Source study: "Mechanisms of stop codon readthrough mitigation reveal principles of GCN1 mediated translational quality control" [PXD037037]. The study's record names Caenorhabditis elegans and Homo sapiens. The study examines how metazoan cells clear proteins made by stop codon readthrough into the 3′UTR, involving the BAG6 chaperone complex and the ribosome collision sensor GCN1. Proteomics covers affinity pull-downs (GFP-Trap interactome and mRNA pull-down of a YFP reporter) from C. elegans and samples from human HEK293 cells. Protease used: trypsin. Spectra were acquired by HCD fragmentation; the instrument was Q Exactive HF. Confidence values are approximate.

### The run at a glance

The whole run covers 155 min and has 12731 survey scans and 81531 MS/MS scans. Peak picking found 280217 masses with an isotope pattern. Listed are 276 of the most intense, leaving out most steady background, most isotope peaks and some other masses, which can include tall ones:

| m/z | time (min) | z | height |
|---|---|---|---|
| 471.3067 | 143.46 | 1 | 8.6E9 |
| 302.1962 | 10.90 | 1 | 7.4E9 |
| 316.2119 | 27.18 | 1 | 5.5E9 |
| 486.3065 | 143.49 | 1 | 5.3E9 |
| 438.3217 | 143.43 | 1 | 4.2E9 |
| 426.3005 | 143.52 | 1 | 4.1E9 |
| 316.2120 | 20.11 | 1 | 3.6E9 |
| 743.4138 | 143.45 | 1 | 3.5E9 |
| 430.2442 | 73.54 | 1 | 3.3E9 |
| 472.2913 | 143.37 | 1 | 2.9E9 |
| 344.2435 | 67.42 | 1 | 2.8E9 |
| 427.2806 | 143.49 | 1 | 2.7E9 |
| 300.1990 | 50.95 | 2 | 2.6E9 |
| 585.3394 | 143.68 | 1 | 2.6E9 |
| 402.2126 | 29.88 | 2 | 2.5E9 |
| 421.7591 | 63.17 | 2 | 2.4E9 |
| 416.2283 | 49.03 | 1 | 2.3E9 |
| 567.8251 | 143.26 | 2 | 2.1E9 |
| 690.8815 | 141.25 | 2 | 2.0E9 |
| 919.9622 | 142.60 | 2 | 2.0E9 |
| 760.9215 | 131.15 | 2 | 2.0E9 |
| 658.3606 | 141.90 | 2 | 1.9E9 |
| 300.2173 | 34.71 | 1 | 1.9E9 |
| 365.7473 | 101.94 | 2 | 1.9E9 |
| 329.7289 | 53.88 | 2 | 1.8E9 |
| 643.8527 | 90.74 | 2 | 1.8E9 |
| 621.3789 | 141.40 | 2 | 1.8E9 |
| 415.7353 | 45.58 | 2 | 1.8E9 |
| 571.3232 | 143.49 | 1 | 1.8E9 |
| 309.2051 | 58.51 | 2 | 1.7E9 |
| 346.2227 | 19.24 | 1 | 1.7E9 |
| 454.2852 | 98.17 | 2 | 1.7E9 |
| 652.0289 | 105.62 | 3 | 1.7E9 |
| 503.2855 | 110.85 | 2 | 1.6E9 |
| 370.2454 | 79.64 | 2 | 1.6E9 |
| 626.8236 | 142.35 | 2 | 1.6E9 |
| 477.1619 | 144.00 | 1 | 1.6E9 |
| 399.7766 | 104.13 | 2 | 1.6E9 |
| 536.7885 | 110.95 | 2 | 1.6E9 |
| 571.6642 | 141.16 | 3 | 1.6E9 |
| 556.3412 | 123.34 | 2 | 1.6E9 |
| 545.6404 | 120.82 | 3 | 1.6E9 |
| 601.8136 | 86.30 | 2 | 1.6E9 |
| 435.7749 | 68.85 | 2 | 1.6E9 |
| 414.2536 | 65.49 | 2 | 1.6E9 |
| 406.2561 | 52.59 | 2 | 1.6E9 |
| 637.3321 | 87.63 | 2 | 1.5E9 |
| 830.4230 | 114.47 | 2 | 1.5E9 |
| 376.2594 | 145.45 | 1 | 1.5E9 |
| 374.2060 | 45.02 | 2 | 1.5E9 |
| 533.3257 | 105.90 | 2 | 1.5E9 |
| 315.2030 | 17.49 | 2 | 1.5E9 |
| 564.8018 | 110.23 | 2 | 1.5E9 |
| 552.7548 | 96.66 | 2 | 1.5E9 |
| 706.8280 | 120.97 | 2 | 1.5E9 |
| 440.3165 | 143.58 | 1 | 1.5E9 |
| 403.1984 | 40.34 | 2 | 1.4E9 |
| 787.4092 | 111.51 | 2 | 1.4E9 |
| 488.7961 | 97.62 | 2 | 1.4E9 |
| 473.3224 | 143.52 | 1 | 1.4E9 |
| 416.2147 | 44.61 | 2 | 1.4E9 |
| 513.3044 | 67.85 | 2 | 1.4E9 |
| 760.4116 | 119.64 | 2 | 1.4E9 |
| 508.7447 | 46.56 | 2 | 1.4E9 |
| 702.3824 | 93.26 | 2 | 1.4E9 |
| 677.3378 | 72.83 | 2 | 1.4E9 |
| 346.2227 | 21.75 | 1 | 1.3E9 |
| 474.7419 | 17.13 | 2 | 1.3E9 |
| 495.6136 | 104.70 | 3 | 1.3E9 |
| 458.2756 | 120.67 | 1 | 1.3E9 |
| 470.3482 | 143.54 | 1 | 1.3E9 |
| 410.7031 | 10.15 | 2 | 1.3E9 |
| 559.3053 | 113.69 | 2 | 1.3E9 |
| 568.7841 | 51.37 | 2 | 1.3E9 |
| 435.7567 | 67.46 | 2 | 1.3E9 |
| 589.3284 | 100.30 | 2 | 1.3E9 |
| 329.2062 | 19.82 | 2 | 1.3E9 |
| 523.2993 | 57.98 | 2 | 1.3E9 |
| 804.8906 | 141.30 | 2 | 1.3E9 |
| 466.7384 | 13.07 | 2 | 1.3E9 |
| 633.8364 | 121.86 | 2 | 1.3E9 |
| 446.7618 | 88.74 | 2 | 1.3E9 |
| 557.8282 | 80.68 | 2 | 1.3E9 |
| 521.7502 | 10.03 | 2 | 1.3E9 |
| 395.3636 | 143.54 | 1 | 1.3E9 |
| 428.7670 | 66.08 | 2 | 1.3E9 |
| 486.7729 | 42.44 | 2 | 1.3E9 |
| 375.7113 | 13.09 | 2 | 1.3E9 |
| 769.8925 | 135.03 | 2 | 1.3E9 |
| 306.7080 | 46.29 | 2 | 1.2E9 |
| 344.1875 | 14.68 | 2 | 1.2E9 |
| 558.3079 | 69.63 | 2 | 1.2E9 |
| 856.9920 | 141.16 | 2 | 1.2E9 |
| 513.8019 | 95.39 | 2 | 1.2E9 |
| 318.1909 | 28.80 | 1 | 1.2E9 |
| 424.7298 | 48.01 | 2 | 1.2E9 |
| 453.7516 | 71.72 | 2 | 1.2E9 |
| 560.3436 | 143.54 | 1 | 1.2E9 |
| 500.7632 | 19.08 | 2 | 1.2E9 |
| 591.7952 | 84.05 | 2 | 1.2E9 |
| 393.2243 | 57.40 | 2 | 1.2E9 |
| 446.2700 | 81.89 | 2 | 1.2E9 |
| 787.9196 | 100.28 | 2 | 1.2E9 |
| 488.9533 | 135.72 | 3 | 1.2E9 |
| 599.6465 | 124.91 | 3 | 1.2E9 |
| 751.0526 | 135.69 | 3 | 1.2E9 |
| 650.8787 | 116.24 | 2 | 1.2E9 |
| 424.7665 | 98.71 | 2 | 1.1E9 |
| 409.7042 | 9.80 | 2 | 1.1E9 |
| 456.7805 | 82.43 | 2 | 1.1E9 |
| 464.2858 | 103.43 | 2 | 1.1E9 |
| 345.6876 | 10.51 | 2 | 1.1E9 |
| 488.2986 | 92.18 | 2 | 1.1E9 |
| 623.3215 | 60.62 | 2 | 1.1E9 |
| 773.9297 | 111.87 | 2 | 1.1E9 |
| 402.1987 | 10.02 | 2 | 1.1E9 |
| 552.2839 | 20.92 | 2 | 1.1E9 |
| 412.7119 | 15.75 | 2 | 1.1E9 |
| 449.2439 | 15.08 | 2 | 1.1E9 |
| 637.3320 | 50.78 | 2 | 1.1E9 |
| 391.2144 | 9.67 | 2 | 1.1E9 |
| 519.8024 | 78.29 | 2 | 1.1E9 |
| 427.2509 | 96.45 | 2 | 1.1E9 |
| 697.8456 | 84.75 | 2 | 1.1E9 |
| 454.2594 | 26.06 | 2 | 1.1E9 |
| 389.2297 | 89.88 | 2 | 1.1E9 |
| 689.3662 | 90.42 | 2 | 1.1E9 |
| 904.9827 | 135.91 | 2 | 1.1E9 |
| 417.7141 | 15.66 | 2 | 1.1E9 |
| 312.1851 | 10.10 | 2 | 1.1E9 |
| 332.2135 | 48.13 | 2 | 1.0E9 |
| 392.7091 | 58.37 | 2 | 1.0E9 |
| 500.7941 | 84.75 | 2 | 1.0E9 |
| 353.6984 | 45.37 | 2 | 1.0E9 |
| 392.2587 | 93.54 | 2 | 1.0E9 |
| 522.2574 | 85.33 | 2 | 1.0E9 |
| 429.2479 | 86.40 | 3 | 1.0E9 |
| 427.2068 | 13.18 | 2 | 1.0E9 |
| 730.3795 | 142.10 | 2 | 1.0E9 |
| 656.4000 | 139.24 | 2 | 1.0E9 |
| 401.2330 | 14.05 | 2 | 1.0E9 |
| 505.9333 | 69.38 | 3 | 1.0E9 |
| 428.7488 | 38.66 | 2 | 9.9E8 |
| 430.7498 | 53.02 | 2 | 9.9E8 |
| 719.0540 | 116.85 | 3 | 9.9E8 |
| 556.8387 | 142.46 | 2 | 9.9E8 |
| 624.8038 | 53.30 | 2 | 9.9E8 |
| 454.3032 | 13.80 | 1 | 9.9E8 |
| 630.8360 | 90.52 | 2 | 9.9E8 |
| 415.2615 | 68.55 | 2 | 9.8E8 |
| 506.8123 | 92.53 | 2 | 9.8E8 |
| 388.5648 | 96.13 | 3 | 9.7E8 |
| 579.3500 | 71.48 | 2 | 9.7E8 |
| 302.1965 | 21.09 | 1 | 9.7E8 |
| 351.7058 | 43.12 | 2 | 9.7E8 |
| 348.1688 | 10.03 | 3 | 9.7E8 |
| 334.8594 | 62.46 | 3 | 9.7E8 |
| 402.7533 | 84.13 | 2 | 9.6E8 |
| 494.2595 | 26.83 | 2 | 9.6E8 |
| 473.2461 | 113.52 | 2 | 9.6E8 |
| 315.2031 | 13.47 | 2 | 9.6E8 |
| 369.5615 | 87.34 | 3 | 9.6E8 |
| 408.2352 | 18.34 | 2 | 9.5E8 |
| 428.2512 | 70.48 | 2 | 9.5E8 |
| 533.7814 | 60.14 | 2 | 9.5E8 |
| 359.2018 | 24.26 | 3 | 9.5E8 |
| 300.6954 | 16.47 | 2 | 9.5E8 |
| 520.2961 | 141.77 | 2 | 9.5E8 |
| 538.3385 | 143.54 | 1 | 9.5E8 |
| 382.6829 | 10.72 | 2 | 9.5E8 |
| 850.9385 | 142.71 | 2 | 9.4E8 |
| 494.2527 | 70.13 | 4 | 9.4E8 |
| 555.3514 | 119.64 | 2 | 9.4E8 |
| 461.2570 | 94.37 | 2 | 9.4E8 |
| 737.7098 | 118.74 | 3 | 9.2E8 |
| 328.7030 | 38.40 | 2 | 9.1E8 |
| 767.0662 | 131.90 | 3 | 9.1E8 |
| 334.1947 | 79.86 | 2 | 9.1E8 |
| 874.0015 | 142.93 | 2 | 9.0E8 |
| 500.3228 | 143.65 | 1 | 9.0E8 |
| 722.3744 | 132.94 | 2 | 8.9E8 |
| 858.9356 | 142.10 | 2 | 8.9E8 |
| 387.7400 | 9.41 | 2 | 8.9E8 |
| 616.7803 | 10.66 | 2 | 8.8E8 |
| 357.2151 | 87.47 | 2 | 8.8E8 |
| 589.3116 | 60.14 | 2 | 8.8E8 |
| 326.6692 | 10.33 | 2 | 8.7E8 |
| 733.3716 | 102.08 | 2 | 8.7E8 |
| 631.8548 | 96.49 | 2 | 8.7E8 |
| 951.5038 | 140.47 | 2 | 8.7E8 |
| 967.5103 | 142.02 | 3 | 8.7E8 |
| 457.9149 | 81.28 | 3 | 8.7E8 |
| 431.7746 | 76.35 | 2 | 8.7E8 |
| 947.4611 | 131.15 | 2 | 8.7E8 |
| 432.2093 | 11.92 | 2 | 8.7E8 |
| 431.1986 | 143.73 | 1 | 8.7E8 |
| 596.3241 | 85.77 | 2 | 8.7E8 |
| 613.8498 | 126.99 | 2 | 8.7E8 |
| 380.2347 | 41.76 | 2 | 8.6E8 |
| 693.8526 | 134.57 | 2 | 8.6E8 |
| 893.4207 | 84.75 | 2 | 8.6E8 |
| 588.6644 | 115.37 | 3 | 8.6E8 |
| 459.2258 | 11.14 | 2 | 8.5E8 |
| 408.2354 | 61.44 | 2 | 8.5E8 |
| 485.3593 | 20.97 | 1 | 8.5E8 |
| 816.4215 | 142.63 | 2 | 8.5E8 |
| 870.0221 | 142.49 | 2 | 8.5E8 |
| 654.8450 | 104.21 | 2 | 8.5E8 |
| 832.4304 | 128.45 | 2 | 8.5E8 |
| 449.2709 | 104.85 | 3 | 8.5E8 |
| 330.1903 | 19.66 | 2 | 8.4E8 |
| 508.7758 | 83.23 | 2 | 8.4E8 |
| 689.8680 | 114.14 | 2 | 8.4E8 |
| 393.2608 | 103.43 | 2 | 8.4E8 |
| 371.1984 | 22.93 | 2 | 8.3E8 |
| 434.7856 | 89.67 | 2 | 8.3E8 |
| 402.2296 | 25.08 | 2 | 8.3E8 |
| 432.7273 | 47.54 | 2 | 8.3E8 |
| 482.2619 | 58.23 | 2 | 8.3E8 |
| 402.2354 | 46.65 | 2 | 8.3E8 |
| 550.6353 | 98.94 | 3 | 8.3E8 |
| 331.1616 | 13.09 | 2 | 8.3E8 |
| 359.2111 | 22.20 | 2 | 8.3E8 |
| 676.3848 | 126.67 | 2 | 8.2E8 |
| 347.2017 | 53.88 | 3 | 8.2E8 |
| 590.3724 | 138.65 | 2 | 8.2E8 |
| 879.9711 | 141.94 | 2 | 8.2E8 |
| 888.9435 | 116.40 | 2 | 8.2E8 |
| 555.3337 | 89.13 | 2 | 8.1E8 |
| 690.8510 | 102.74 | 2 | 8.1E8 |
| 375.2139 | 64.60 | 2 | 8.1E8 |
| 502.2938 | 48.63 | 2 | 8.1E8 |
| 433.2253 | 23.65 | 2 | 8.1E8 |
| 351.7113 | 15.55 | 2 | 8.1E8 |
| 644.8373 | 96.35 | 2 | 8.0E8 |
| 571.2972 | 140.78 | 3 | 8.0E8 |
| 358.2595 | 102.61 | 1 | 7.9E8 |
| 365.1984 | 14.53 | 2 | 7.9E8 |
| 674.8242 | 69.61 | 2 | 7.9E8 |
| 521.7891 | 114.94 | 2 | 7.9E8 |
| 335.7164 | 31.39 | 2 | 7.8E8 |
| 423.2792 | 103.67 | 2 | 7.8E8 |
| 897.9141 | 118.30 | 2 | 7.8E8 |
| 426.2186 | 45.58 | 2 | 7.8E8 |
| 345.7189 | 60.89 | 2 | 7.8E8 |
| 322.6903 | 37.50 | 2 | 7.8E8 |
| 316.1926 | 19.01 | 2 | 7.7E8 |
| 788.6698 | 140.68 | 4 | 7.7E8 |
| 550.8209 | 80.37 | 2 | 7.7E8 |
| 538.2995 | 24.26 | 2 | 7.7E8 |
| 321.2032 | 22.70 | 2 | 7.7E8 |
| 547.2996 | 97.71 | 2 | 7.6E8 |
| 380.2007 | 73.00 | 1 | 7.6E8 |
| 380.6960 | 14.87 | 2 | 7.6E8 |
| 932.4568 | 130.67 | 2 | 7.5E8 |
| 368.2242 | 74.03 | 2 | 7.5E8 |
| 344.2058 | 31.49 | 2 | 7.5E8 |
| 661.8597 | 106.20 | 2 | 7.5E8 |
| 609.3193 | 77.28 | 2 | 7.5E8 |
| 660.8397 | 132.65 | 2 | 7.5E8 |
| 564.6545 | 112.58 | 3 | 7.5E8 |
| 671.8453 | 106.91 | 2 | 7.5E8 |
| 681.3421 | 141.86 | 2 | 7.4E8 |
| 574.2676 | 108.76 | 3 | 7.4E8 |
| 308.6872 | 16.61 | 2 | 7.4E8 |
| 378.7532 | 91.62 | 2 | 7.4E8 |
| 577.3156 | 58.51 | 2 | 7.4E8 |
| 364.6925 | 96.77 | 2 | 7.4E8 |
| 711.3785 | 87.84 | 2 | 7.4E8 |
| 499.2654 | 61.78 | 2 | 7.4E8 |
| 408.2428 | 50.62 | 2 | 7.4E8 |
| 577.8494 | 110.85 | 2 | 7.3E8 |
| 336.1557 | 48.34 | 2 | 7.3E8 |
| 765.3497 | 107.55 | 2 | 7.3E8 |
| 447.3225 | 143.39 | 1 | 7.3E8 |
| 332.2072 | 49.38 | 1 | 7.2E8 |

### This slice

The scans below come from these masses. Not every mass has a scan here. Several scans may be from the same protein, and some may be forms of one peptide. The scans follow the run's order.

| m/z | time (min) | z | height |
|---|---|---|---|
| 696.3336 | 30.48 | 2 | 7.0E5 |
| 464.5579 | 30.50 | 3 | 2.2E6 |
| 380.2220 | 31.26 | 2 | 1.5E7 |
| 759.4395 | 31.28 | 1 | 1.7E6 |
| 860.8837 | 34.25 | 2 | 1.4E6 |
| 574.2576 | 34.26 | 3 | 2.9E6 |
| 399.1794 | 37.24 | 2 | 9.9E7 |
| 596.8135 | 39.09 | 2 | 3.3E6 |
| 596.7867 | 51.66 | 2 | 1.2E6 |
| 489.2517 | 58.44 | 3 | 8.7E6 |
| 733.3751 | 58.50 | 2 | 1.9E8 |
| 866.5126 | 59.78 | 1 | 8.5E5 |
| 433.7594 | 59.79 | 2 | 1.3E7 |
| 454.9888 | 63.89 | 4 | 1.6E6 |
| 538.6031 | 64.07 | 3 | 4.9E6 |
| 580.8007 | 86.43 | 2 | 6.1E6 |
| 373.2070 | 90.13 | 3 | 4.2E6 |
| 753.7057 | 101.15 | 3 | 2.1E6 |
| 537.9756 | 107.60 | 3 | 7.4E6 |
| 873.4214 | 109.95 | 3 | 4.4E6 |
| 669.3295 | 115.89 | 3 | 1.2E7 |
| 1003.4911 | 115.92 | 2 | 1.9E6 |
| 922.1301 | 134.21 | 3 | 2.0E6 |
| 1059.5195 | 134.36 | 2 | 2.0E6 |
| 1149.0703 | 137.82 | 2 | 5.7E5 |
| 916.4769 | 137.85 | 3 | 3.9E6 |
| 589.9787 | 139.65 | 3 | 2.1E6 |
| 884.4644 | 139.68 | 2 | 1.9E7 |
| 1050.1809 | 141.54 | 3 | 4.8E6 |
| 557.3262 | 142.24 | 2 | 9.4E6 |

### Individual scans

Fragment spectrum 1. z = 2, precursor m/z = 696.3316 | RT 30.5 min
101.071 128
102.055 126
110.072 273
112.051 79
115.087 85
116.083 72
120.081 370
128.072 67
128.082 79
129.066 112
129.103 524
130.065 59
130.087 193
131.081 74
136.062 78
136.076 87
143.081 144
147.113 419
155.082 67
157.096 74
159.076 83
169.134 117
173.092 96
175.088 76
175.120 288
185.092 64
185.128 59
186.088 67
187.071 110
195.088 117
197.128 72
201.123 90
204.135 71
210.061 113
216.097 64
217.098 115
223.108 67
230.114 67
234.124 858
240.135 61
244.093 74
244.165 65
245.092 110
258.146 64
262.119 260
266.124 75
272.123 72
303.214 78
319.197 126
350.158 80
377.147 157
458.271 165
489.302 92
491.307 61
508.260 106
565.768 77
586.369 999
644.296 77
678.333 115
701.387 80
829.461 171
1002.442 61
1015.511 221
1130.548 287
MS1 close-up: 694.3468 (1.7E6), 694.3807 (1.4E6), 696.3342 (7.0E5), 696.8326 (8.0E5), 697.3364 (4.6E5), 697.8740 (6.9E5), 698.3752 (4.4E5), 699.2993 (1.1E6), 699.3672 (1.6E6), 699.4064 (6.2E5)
Ranked matches:
* NFDGEQDPSVRK - 99%
Annotation:
- 147.113: y1
- 303.214: y2
- 586.369: y5
- 701.387: y6
- 829.461: y7
- 1015.511: y9
- 508.260: y9(2+)
- 1130.548: y10
- 565.768: y10(2+)
- 262.119: b2
- 377.147: b3
- 129.103: y1-H2O
- 130.087: y1-NH3
- 245.092: b2-NH3
- 234.124: a2
- 157.096: int PS-CO
- 159.076: int GE-CO
- 185.092: int PS
- 187.071: int GE
- 216.097: int QD-CO
- 244.093: int QD
- 101.071: Q immonium
- 102.055: E immonium
- 120.081: F immonium

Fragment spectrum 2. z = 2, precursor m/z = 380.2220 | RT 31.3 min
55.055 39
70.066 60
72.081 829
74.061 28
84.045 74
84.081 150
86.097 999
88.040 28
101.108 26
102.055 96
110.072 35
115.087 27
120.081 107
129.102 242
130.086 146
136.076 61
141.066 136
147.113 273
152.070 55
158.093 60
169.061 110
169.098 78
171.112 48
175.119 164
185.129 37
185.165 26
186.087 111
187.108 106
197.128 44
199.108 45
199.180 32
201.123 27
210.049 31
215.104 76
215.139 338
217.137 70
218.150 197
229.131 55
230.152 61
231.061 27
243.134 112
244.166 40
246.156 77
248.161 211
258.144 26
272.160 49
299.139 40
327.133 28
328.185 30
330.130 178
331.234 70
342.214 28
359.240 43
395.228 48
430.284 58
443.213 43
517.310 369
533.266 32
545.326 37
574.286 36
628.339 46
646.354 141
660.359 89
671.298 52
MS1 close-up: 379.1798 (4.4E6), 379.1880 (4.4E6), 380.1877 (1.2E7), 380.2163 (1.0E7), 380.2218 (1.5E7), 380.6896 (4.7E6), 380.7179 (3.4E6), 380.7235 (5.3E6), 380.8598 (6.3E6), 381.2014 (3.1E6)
Ranked matches:
* LESALAR - 99%
Annotation:
- 175.119: y1
- 246.156: y2
- 359.240: y3
- 430.284: y4
- 517.310: y5
- 646.354: y6
- 243.134: b2
- 158.093: y1-NH3
- 229.131: y2-NH3
- 342.214: y3-NH3
- 628.339: y6-H2O
- 215.139: a2
- 272.160: int SAL
- 84.045: E-H2O immonium
- 86.097: L/I immonium
- 102.055: E immonium

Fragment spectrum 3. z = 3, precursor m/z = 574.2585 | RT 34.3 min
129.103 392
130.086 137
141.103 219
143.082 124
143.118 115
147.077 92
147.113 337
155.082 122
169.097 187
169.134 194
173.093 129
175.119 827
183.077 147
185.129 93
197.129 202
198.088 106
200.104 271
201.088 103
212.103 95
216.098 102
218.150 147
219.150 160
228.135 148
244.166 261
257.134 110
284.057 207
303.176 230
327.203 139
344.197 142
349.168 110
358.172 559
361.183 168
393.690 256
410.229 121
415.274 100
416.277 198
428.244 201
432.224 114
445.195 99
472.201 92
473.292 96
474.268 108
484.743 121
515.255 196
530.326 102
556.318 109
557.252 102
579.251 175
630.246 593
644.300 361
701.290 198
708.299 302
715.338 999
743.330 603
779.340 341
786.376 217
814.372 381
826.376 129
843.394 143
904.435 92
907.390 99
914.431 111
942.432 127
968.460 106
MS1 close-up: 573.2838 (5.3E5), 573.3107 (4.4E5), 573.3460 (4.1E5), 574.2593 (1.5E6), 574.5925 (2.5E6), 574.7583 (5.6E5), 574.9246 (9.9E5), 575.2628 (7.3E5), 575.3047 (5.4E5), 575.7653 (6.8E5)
Ranked matches:
* GDRDEGIAQAEM(ox)EQR - 99%
Annotation:
- 175.119: y1
- 303.176: y2
- 432.224: y3
- 579.251: y4
- 708.299: y5
- 779.340: y6
- 907.390: y7
- 630.246: b6
- 743.330: b7
- 814.372: b8
- 942.432: b9
- 515.255: y4-CH4SO
- 644.300: y5-CH4SO
- 843.394: y7-CH4SO
- 445.195: y7-H2O(2+)
- 701.290: b13-NH3(2+)
- 715.338: a7
- 786.376: a8
- 914.431: a9

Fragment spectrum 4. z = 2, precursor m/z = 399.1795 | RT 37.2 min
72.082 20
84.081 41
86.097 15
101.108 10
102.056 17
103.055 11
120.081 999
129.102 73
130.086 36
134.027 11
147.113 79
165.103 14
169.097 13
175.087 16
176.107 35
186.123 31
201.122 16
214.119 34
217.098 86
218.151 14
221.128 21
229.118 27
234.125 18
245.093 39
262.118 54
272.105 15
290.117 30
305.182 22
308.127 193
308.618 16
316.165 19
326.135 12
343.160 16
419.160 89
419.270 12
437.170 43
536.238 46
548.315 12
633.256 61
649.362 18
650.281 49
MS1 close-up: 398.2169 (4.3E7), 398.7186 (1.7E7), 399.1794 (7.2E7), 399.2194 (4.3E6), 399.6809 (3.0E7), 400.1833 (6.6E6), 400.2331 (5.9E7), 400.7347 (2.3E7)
Ranked matches: no confident match

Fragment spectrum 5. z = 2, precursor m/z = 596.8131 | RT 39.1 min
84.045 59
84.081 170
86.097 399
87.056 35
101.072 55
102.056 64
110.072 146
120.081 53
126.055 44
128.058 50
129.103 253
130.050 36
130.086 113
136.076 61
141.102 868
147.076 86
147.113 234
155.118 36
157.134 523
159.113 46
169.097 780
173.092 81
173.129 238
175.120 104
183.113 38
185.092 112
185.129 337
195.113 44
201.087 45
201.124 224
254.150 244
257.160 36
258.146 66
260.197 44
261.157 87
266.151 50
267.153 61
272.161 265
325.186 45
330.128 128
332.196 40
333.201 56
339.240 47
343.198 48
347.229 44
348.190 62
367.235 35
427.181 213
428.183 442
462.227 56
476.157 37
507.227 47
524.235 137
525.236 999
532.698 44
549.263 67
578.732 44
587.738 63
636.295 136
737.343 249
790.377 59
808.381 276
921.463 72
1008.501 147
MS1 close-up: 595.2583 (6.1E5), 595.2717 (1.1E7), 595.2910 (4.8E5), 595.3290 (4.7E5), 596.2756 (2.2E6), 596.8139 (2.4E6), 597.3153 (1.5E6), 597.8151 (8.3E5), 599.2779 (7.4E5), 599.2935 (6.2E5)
Ranked matches:
* ALSLATSSNSNK - 99%
Annotation:
- 147.113: y1
- 261.157: y2
- 348.190: y3
- 462.227: y4
- 549.263: y5
- 636.295: y6
- 737.343: y7
- 808.381: y8
- 921.463: y9
- 1008.501: y10
- 185.129: b2
- 272.161: b3
- 129.103: y1-H2O
- 130.086: y1-NH3
- 790.377: y8-H2O
- 254.150: b3-H2O
- 367.235: b4-H2O
- 157.134: a2
- 84.081: K-NH3 immonium
- 86.097: L/I immonium
- 87.056: N immonium

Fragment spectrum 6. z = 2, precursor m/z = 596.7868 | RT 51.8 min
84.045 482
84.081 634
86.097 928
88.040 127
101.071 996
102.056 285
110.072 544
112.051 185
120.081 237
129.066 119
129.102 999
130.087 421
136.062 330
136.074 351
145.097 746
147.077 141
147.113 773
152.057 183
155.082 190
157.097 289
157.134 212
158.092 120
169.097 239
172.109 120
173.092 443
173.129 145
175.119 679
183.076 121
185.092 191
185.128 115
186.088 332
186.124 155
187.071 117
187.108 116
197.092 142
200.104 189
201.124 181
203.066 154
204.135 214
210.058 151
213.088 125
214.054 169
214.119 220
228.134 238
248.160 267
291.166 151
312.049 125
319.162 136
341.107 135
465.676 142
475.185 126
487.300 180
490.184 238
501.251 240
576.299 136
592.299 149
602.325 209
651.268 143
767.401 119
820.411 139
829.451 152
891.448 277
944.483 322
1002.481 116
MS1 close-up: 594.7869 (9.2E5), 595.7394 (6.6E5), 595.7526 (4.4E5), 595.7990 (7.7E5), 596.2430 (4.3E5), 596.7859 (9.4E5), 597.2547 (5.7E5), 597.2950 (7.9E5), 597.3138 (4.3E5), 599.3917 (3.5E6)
Ranked matches:
* TM(ox)DNLDQAIR - 90%
Annotation:
- 175.119: y1
- 487.300: y4
- 602.325: y5
- 829.451: y7
- 944.483: y8
- 158.092: y1-NH3
- 185.092: b2-CH4SO
- 84.045: Q-NH3 immonium
- 86.097: L/I immonium
- 88.040: D immonium
- 101.071: Q immonium

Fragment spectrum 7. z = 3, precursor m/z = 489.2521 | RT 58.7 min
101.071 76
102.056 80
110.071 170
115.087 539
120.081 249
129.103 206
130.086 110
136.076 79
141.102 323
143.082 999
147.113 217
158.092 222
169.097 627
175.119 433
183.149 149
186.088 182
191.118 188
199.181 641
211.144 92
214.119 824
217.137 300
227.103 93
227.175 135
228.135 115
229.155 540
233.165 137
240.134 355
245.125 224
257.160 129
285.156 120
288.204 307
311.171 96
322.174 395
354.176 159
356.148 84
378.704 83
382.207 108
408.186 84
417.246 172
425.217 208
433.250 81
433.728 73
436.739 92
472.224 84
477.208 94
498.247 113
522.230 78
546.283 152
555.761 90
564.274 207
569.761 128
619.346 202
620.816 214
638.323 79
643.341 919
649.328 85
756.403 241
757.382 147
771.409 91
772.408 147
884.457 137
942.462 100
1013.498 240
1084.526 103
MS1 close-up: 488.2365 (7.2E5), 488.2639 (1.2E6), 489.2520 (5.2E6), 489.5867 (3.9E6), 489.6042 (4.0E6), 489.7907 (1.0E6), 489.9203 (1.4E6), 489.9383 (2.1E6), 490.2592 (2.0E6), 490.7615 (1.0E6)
Ranked matches:
* AAAAPAANANPEELR - 99%
Annotation:
- 175.119: y1
- 288.204: y2
- 417.246: y3
- 546.283: y4
- 643.341: y5
- 322.174: y5(2+)
- 757.382: y6
- 942.462: y8
- 1013.498: y9
- 1084.526: y10
- 143.082: b2
- 214.119: b3
- 285.156: b4
- 382.207: b5
- 638.323: b8
- 158.092: y1-NH3
- 498.247: y9-H2O(2+)
- 115.087: a2
- 257.160: a4
- 141.102: int AP-CO
- 169.097: int AP
- 186.088: int AN
- 227.103: int PE
- 240.134: int AAP
- 311.171: int AAAP
- 354.176: int PAAN
- 425.217: int PAANA
- 102.056: E immonium

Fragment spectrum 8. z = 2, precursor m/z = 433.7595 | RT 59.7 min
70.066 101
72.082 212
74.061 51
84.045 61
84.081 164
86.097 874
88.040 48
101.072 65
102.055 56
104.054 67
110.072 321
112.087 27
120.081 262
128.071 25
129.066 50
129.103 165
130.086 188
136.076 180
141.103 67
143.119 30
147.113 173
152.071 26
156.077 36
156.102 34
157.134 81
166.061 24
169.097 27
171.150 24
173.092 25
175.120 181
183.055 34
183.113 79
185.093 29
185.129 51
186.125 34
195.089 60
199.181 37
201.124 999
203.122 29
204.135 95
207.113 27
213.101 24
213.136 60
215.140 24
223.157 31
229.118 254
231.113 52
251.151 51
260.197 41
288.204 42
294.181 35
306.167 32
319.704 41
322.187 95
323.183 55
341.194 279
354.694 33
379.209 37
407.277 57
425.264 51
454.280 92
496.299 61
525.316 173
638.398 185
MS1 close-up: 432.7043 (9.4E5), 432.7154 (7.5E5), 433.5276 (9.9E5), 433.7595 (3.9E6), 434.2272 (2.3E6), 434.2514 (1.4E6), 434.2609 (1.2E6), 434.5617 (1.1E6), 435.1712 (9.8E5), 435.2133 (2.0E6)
Ranked matches:
* DLLALHGK - 99%
Annotation:
- 147.113: y1
- 204.135: y2
- 341.194: y3
- 454.280: y4
- 525.316: y5
- 638.398: y6
- 319.704: y6(2+)
- 229.118: b2
- 129.103: y1-H2O
- 130.086: y1-NH3
- 186.125: y2-H2O
- 323.183: y3-H2O
- 88.040: a1
- 201.124: a2
- 157.134: int LA-CO
- 185.129: int LA
- 195.089: int HG
- 223.157: int LH-CO
- 251.151: int LH
- 322.187: int ALH
- 379.209: int ALHG
- 84.081: K-NH3 immonium
- 86.097: L/I immonium
- 110.072: H immonium

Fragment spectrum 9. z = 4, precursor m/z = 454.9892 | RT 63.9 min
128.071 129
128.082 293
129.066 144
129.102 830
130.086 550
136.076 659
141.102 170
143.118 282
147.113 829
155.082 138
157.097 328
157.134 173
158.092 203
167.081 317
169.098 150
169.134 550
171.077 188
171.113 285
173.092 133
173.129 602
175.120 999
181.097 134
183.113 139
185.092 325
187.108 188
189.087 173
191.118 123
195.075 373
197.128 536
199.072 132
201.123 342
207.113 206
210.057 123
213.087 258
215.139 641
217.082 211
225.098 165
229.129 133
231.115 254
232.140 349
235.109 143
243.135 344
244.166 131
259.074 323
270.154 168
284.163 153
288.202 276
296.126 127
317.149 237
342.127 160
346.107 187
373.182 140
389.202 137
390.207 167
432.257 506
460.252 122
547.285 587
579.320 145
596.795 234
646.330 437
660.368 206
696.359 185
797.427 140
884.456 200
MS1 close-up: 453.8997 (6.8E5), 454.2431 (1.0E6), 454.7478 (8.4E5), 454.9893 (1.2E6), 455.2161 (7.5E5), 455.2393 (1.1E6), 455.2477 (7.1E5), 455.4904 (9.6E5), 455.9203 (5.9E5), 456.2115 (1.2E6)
Ranked matches:
* IESPVVNGHSHIN(deam)GSLR - 99%
Annotation:
- 175.120: y1
- 288.202: y2
- 432.257: y4
- 547.285: y5
- 660.368: y6
- 797.427: y7
- 884.456: y8
- 596.795: y11(2+)
- 646.330: y12(2+)
- 243.135: b2
- 158.092: y1-NH3
- 215.139: a2
- 284.163: int SPV

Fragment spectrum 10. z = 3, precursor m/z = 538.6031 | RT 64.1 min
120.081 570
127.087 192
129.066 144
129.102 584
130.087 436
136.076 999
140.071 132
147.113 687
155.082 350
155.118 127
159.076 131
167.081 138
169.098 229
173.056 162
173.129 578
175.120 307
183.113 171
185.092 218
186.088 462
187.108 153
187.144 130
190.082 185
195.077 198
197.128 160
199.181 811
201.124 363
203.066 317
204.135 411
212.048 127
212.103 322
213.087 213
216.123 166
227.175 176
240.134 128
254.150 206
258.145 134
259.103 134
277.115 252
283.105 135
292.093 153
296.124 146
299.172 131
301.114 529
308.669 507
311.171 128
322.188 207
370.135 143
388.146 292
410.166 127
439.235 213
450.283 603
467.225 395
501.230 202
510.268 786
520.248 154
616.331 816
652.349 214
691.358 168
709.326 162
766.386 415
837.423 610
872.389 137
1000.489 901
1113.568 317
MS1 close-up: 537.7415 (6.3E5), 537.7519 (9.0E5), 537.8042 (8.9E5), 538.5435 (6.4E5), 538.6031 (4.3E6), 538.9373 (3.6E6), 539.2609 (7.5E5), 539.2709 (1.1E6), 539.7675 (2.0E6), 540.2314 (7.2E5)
Ranked matches:
* LSDGQIYANSDFRK - 99%
Annotation:
- 147.113: y1
- 450.283: y3
- 652.349: y5
- 766.386: y6
- 837.423: y7
- 1000.489: y8
- 1113.568: y9
- 201.124: b2
- 501.230: b5
- 129.102: y1-H2O
- 130.087: y1-NH3
- 183.113: b2-H2O
- 173.129: a2
- 299.172: int GQI
- 301.114: int DGQ
- 388.146: int SDGQ
- 120.081: F immonium
- 136.076: Y immonium

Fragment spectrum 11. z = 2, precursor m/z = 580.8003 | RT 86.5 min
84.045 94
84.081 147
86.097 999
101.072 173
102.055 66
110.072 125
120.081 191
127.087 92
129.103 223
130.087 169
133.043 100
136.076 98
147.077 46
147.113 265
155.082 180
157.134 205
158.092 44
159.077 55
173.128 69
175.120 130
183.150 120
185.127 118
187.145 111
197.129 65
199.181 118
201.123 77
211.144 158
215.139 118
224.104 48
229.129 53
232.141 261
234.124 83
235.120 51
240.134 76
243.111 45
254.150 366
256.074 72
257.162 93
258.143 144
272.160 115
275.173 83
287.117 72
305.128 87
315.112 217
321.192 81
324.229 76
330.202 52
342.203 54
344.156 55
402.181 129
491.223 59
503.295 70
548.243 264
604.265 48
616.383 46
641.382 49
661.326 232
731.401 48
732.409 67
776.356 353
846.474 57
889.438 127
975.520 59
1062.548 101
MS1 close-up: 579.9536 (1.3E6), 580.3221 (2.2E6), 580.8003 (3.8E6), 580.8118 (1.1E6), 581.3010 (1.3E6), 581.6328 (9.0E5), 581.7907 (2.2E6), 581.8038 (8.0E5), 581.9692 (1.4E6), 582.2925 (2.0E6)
Ranked matches:
* GTLIDLGSGDGR - 99%
Annotation:
- 175.120: y1
- 232.141: y2
- 491.223: y5
- 548.243: y6
- 661.326: y7
- 776.356: y8
- 889.438: y9
- 159.077: b2
- 272.160: b3
- 158.092: y1-NH3
- 254.150: b3-H2O
- 240.134: int LGS-H2O
- 258.143: int LGS
- 342.203: int LID
- 86.097: L/I immonium

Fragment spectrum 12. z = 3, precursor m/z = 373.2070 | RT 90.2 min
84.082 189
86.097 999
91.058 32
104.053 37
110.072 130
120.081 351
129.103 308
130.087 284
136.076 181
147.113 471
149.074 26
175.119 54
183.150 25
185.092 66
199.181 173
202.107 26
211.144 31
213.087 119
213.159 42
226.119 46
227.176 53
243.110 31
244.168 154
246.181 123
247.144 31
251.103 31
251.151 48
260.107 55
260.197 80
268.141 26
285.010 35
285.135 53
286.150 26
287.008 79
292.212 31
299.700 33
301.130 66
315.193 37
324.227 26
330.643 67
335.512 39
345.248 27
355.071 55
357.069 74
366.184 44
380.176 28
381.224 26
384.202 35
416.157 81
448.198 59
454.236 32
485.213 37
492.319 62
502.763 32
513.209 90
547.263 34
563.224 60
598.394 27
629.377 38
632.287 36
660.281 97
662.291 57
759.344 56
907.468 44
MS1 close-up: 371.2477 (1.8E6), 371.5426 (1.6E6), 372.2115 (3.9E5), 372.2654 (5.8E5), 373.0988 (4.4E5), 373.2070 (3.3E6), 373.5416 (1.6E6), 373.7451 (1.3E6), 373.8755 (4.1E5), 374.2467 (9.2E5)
Ranked matches:
* LPDYHFVVK - 99%
Annotation:
- 147.113: y1
- 246.181: y2
- 345.248: y3
- 492.319: y4
- 629.377: y5
- 315.193: y5(2+)
- 907.468: y7
- 454.236: y7(2+)
- 502.763: y8(2+)
- 335.512: y8(3+)
- 211.144: b2
- 129.103: y1-H2O
- 130.087: y1-NH3
- 183.150: a2
- 185.092: int PD-CO
- 213.087: int PD
- 247.144: int FV
- 285.135: int HF
- 301.130: int YH
- 384.202: int HFV
- 416.157: int DYH
- 448.198: int YHF
- 513.209: int PDYH
- 547.263: int YHFV
- 563.224: int DYHF
- 660.281: int PDYHF
- 759.344: int PDYHFV
- 84.082: K-NH3 immonium
- 86.097: L/I immonium
- 110.072: H immonium
- 120.081: F immonium
- 136.076: Y immonium

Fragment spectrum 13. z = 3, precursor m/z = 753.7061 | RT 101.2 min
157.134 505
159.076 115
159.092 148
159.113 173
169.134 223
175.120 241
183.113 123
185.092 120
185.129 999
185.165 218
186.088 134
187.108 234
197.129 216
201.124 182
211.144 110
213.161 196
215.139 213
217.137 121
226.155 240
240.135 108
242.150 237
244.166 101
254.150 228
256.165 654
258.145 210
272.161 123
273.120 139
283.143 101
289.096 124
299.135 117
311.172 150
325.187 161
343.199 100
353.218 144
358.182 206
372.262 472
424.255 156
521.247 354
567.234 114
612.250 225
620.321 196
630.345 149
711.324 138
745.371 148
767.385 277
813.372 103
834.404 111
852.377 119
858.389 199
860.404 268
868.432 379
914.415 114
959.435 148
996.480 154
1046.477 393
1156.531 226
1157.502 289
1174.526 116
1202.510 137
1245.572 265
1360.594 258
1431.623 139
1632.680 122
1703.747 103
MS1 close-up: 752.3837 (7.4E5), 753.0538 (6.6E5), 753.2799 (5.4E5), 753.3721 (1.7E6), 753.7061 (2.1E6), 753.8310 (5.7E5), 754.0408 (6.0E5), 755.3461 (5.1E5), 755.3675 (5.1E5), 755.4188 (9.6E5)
Ranked matches:
* LAALSVASNADAQWDDEEPKK via the M+1 peak - 98%
Annotation:
- 372.262: y3
- 630.345: y5
- 745.371: y6
- 860.404: y7
- 1046.477: y8
- 1174.526: y9
- 1245.572: y10
- 1360.594: y11
- 1703.747: y15
- 852.377: y15(2+)
- 185.129: b2
- 256.165: b3
- 242.150: y4-H2O(2+)
- 1156.531: y9-H2O
- 1157.502: y9-NH3
- 157.134: a2
- 159.076: int AS
- 159.113: int SV-CO
- 183.113: int LS-H2O
- 186.088: int NA
- 187.108: int SV
- 201.124: int LS
- 226.155: int PK
- 240.135: int SVA-H2O
- 254.150: int ALS-H2O
- 258.145: int SVA
- 272.161: int ALS
- 273.120: int ASN
- 343.199: int AALS
- 159.092: W immonium

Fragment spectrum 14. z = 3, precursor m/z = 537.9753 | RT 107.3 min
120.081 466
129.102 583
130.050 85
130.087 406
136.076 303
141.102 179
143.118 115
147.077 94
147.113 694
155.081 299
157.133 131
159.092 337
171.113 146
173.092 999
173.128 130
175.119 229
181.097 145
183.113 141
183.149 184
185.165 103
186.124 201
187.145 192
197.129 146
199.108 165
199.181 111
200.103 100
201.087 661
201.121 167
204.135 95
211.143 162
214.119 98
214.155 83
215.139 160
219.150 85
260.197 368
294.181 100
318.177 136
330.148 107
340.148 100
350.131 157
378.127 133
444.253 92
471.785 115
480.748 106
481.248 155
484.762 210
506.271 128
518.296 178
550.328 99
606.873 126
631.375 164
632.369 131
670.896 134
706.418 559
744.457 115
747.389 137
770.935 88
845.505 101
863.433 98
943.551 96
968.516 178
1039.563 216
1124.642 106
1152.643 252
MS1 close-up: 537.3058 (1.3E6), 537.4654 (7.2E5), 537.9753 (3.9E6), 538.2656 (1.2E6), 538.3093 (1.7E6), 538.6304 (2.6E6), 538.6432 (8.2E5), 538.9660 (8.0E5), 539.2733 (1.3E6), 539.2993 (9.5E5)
Ranked matches:
* AEAQIRAEVAEALIK - 99%
Annotation:
- 147.113: y1
- 260.197: y2
- 187.145: y3(2+)
- 943.551: y9
- 550.328: y10(2+)
- 606.873: y11(2+)
- 670.896: y12(2+)
- 706.418: y13(2+)
- 770.935: y14(2+)
- 201.087: b2
- 968.516: b9
- 484.762: b9(2+)
- 1039.563: b10
- 129.102: y1-H2O
- 130.087: y1-NH3
- 173.092: a2
Likely co-fragmented peptide: MPTILSINGK (2+, m/z 537.31): y2 204.135, y3 318.177, b3 330.148, y5 518.296, y6 631.375, y8 845.505

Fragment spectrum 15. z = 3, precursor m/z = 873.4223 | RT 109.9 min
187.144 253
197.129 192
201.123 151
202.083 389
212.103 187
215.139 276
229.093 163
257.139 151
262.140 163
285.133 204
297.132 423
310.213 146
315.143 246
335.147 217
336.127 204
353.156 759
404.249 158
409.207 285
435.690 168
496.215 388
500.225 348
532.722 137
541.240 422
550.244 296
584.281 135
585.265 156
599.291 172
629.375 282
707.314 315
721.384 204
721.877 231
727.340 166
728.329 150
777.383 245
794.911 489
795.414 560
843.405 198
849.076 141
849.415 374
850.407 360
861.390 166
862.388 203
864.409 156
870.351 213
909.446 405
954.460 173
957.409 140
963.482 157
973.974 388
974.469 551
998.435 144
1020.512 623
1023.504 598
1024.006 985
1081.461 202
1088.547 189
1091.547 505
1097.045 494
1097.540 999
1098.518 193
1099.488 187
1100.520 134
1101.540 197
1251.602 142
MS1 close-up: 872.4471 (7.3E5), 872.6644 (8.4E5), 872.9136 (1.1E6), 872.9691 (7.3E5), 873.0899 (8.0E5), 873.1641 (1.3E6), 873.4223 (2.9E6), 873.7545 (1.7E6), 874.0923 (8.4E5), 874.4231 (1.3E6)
Ranked matches:
* SNNSSGGALVLDNHYLINNDDGTVK via the M+1 peak - 55%
* something else - 45%
Annotation:
- 404.249: y4
- 862.388: y8
- 1088.547: y10
- 1251.602: y11
- 202.083: b2
- 963.482: y17-NH3(2+)
- 1097.540: b12-H2O
- 1098.518: b12-NH3

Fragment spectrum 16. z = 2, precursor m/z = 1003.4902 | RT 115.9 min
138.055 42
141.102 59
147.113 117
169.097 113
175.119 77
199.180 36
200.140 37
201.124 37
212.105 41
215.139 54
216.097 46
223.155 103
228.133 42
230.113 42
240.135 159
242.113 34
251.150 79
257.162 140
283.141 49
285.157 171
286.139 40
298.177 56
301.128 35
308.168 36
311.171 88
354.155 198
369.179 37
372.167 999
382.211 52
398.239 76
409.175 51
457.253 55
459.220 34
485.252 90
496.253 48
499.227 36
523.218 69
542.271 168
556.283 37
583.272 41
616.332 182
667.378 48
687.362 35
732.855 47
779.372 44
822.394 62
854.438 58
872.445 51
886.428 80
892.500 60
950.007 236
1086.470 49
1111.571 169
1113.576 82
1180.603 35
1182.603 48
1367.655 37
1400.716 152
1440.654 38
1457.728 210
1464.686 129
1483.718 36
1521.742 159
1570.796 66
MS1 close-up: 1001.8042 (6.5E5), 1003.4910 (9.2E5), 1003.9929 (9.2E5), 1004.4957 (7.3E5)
Ranked matches:
* AYHIGPPLAAESYLNM(ox)DK - 99%
Annotation:
- 147.113: y1
- 409.175: y3
- 523.218: y4
- 1086.470: y9
- 1367.655: y12
- 1464.686: y13
- 732.855: y13(2+)
- 1521.742: y14
- 886.428: y16(2+)
- 372.167: b3
- 485.252: b4
- 542.271: b5
- 459.220: y4-CH4SO
- 822.394: y7-CH4SO
- 1457.728: y14-CH4SO
- 854.438: y16-CH4SO(2+)
- 354.155: b3-H2O
- 457.253: a4

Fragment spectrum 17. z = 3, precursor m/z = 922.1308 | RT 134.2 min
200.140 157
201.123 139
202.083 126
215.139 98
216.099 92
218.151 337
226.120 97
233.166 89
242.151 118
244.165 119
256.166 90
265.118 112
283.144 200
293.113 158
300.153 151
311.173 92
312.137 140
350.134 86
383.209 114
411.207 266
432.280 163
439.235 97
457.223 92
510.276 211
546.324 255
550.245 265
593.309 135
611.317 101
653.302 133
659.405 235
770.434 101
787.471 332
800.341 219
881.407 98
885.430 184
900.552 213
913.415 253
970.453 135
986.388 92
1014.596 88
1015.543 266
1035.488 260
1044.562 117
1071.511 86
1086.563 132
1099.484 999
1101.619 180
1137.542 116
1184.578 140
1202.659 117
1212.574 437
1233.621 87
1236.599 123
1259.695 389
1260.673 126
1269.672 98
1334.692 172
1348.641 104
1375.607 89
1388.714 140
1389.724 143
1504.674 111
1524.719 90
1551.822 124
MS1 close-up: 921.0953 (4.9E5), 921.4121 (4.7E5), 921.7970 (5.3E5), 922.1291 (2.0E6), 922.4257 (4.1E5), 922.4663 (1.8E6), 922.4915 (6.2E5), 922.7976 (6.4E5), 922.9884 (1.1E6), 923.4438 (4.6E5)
Ranked matches:
* FYRDAM(ox)IGEIYEGTSNIQLNTIAK via the M+1 peak - 99%
Annotation:
- 218.151: y2
- 432.280: y4
- 546.324: y5
- 659.405: y6
- 787.471: y7
- 900.552: y8
- 1014.596: y9
- 1101.619: y10
- 1202.659: y11
- 1259.695: y12
- 1388.714: y13
- 1551.822: y14
- 653.302: b5
- 800.341: b6
- 913.415: b7
- 457.223: b7(2+)
- 970.453: b8
- 1099.484: b9
- 550.245: b9(2+)
- 1212.574: b10
- 1504.674: b12
- 200.140: y2-H2O
- 201.123: y2-NH3
- 770.434: y7-NH3
- 1035.488: b9-CH4SO
- 283.144: a2
- 885.430: a7
- 1184.578: a10
- 202.083: int SN
- 215.139: int TI
- 216.099: int NT
- 242.151: int IQ
- 265.118: int YE-CO
- 293.113: int YE
- 300.153: int IGE
- 350.134: int YEG
- 1389.724: y13 13C

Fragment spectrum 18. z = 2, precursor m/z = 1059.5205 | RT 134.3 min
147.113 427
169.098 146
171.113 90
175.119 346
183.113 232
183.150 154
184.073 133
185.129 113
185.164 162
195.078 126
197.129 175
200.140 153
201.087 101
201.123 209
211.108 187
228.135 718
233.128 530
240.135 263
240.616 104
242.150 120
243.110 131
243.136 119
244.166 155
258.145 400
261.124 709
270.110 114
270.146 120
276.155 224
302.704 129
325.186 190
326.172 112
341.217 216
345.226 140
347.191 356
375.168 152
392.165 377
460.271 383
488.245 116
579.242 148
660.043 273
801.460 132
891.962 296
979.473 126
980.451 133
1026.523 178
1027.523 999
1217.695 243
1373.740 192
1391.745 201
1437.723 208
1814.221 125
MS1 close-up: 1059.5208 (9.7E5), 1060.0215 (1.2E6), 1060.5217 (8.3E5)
Ranked matches: not identified

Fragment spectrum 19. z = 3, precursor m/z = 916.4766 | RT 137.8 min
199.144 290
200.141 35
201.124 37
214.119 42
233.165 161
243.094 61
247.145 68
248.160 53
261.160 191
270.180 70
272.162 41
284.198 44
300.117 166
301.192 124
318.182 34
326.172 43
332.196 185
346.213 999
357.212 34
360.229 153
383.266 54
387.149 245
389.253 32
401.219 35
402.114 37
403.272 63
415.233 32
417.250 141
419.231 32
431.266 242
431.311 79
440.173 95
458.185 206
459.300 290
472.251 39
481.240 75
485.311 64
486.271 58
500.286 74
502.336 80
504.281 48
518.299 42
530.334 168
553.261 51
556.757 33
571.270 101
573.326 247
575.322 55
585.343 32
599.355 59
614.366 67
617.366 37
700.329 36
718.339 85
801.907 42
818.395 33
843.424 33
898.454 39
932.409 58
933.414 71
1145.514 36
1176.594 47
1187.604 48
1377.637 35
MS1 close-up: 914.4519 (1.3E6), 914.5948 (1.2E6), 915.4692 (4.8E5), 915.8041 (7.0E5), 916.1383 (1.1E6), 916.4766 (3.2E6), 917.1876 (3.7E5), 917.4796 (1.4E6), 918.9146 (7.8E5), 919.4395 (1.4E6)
Ranked matches:
* NVPAYERAEDPTFVLQNNIPLDTK via the M+3 peak - 45%
* something else - 55%
Annotation:
- 248.160: y2
- 573.326: y5
- 214.119: b2
- 1145.514: b10
- 843.424: b15-NH3(2+)

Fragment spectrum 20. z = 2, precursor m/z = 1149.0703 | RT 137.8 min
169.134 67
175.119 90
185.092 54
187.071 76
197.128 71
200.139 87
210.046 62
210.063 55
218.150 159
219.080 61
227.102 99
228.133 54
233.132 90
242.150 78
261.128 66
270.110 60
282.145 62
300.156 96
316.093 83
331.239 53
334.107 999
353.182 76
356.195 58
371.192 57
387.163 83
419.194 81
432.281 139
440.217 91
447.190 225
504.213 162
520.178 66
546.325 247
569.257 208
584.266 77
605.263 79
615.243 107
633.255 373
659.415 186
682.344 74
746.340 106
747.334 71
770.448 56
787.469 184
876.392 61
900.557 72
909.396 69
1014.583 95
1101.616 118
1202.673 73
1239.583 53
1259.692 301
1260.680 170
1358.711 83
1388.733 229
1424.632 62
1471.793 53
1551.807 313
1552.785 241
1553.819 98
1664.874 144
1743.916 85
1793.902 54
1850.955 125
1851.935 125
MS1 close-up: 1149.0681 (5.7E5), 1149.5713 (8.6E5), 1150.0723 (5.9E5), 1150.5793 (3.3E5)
Ranked matches:
* DAM(ox)IGEIYEGTSNIQLNTIAK - 99%
Annotation:
- 218.150: y2
- 331.239: y3
- 432.281: y4
- 546.325: y5
- 659.415: y6
- 787.469: y7
- 900.557: y8
- 1014.583: y9
- 1101.616: y10
- 1202.673: y11
- 1259.692: y12
- 1388.733: y13
- 1551.807: y14
- 1664.874: y15
- 1793.902: y16
- 1850.955: y17
- 187.071: b2
- 334.107: b3
- 447.190: b4
- 504.213: b5
- 633.255: b6
- 746.340: b7
- 909.396: b8
- 200.139: y2-H2O
- 770.448: y7-NH3
- 270.110: b3-CH4SO
- 316.093: b3-H2O
- 569.257: b6-CH4SO
- 615.243: b6-H2O
- 682.344: b7-CH4SO
- 419.194: a4
- 605.263: a6
- 219.080: int AM(ox)
- 228.133: int NI
- 233.132: int M(ox)I-CO
- 242.150: int IQ
- 261.128: int M(ox)I
- 282.145: int IGE-H2O
- 300.156: int IGE
- 356.195: int NIQ

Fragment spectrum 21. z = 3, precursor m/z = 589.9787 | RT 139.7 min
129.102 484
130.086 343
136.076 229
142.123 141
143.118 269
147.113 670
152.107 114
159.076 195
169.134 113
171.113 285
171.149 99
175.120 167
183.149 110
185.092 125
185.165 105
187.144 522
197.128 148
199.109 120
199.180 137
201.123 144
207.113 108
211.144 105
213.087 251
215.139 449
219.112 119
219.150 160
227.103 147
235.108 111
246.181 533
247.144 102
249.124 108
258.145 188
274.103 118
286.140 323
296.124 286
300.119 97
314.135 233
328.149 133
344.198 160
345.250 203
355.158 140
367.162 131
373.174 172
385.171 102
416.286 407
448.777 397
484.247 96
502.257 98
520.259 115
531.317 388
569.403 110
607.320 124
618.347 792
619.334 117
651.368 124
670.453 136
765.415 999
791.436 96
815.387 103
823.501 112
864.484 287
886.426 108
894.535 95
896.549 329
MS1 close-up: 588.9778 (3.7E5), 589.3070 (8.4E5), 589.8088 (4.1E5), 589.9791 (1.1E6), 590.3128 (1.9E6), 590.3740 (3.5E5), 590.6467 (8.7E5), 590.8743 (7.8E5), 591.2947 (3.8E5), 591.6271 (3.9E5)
Ranked matches:
* LTFASPDTAVFSN(deam)AVVK - 99%
Annotation:
- 147.113: y1
- 246.181: y2
- 345.250: y3
- 416.286: y4
- 531.317: y5
- 618.347: y6
- 765.415: y7
- 864.484: y8
- 215.139: b2
- 129.102: y1-H2O
- 130.086: y1-NH3
- 197.128: b2-H2O
- 344.198: b3-H2O
- 815.387: b8-H2O
- 886.426: b9-H2O
- 187.144: a2
- 143.118: int AV-CO
- 159.076: int AS
- 171.113: int AV
- 185.092: int SP
- 207.113: int FS-CO
- 213.087: int PD
- 219.112: int FA
- 219.150: int VF-CO
- 235.108: int FS
- 247.144: int VF
- 249.124: int TF
- 274.103: int SN(deam)A
- 286.140: int N(deam)AV
- 296.124: int PDT-H2O
- 300.119: int SPD
- 314.135: int PDT
- 373.174: int SN(deam)AV
- 385.171: int PDTA

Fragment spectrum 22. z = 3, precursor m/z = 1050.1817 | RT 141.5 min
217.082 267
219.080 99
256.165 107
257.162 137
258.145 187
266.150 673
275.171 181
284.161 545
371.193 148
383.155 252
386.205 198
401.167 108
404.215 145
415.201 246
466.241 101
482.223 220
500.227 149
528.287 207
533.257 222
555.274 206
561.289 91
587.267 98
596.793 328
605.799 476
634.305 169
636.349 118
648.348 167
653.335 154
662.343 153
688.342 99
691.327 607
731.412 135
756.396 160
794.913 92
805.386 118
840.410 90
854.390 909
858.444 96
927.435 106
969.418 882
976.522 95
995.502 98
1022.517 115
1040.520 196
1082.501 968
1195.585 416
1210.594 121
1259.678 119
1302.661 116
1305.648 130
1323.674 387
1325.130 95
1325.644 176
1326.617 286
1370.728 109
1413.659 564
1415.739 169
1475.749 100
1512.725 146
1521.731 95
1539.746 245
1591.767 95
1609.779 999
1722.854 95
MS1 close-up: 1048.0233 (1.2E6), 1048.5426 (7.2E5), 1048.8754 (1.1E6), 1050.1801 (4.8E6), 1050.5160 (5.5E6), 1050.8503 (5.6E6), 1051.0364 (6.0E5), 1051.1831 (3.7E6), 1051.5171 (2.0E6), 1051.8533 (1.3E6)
Ranked matches:
* TDPSVSAM(ox)VGIHNTLPVSMIIDYGTEEQK - 99%
Annotation:
- 275.171: y2
- 404.215: y3
- 533.257: y4
- 634.305: y5
- 691.327: y6
- 854.390: y7
- 969.418: y8
- 1082.501: y9
- 1195.585: y10
- 1326.617: y11
- 1413.659: y12
- 1512.725: y13
- 1609.779: y14
- 805.386: y14(2+)
- 1722.854: y15
- 217.082: b2
- 401.167: b4
- 587.267: b6
- 1539.746: b15
- 257.162: y2-H2O
- 258.145: y2-NH3
- 386.205: y3-H2O
- 1591.767: y14-H2O
- 383.155: b4-H2O
- 482.223: b5-H2O
- 840.410: b9-CH4SO
- 1475.749: b15-CH4SO
- 1521.731: b15-H2O
- 219.080: int AM(ox)
- 266.150: int PSV-H2O
- 284.161: int PSV
- 371.193: int PSVS
- 415.201: int PVSM
- 466.241: int IHNT
- 528.287: int PVSMI

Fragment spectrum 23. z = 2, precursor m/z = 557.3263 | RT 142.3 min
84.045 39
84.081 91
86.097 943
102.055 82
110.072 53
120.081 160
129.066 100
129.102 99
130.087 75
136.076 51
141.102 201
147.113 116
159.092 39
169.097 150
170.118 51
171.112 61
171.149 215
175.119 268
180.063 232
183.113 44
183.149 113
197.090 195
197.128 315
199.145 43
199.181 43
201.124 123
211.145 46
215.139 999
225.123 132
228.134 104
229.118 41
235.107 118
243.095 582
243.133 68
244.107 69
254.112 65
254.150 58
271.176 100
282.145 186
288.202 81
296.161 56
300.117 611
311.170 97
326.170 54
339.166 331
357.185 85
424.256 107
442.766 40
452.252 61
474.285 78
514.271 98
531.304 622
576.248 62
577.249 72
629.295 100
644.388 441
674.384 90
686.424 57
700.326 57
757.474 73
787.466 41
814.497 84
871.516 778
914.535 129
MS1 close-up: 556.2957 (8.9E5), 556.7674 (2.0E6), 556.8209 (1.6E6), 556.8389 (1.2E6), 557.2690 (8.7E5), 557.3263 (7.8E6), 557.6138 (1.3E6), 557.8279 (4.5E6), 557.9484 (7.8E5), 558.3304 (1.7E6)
Ranked matches:
* EIGGLIGWLR - 99%
Annotation:
- 175.119: y1
- 288.202: y2
- 474.285: y3
- 531.304: y4
- 644.388: y5
- 757.474: y6
- 814.497: y7
- 871.516: y8
- 243.133: b2
- 271.176: y2-NH3
- 514.271: y4-NH3
- 225.123: b2-H2O
- 282.145: b3-H2O
- 339.166: b4-H2O
- 452.252: b5-H2O
- 102.055: a1
- 215.139: a2
- 171.112: int IG
- 228.134: int IGG
- 244.107: int GW
- 84.045: E-H2O immonium
- 86.097: L/I immonium
- 159.092: W immonium

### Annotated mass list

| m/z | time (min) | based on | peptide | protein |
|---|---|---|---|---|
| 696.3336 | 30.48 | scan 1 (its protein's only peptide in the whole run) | NFDGEQDPSVRK | ddx-10 (rests on one peptide) |
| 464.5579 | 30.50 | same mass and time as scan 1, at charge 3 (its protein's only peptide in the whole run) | NFDGEQDPSVRK | ddx-10 (rests on one peptide) |
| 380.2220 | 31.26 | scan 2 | LESALAR | mccc-1 |
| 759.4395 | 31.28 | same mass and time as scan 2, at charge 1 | LESALAR | mccc-1 |
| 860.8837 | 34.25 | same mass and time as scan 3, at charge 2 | GDRDEGIAQAEM(ox)EQR | Mitochondrial import inner membrane translocase subunit Tim21 (Q9TXR7) |
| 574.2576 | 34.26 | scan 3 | GDRDEGIAQAEM(ox)EQR | Mitochondrial import inner membrane translocase subunit Tim21 (Q9TXR7) |
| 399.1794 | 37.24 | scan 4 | unknown | - |
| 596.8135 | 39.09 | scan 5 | ALSLATSSNSNK | Y39A1A.21 |
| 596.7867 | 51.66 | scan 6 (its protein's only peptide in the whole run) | TM(ox)DNLDQAIR | ZK637.12 (rests on one peptide) |
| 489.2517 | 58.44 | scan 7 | AAAAPAANANPEELR | F58F12.1 |
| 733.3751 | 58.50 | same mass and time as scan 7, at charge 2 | AAAAPAANANPEELR | F58F12.1 |
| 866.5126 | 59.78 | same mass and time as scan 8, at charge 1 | DLLALHGK | Small-subunit processome Utp12 domain-containing protein (O76407) |
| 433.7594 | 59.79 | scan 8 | DLLALHGK | Small-subunit processome Utp12 domain-containing protein (O76407) |
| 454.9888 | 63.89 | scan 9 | IESPVVNGHSHIN(deam)GSLR | Small-subunit processome Utp12 domain-containing protein (O76407) |
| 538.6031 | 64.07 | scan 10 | LSDGQIYANSDFRK | C53D5.5 |
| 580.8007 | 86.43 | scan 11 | GTLIDLGSGDGR | Y39A1A.21 |
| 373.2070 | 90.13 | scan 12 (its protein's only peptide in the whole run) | LPDYHFVVK | ugt-50 (rests on one peptide) |
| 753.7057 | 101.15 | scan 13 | LAALSVASNADAQWDDEEPKK via the M+1 peak | iffb-1 |
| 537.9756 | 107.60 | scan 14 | AEAQIRAEVAEALIK | F58F12.1 |
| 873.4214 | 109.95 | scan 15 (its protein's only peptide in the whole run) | SNNSSGGALVLDNHYLINNDDGTVK via the M+1 peak (uncertain) | ZK637.12, if the peptide is right (rests on one peptide) |
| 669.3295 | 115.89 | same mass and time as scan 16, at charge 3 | AYHIGPPLAAESYLNM(ox)DK | mccc-1 |
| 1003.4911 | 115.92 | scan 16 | AYHIGPPLAAESYLNM(ox)DK | mccc-1 |
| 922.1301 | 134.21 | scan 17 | FYRDAM(ox)IGEIYEGTSNIQLNTIAK via the M+1 peak | acdh-1 |
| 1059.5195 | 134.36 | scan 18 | unknown | - |
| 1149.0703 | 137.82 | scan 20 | DAM(ox)IGEIYEGTSNIQLNTIAK | acdh-1 |
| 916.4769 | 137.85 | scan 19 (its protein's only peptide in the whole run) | NVPAYERAEDPTFVLQNNIPLDTK via the M+3 peak (only a guess) | F10C2.4, if the peptide is right (rests on one peptide) |
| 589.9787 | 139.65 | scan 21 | LTFASPDTAVFSN(deam)AVVK | F58F12.1 |
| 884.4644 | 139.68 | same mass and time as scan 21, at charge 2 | LTFASPDTAVFSN(deam)AVVK | F58F12.1 |
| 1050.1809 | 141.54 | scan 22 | TDPSVSAM(ox)VGIHNTLPVSMIIDYGTEEQK | acdh-1 |
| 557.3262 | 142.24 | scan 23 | EIGGLIGWLR | Small-subunit processome Utp12 domain-containing protein (O76407) |

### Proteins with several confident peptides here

- Scans 2 and 16: 2 peptides of Methylcrotonoyl-CoA carboxylase subunit alpha, mitochondrial (mccc-1, O45430). These scans cover residues 65-82 and 419-425 of its 671 residues.
- Scans 5 and 11: 2 peptides of ATP synthase subunit C lysine N-methyltransferase (Y39A1A.21, Q9XX11). These scans cover residues 53-64 and 66-77 of its 190 residues.
- Scans 7, 14 and 21: 3 peptides of ATP synthase subunit delta, mitochondrial (F58F12.1, Q09544). These scans cover residues 18-49 and 143-157 of its 163 residues.
- Scans 8, 9 and 23: 3 peptides of Small-subunit processome Utp12 domain-containing protein (CELE_T10B5.3, O76407). These scans cover residues 24-40, 169-178 and 186-193 of its 295 residues.
- Scans 17, 20 and 22: 3 peptides of Short/branched chain specific acyl-CoA dehydrogenase, mitochondrial (acdh-1, H2KZG6). These scans cover residues 122-150 and 394-417 of its 427 residues.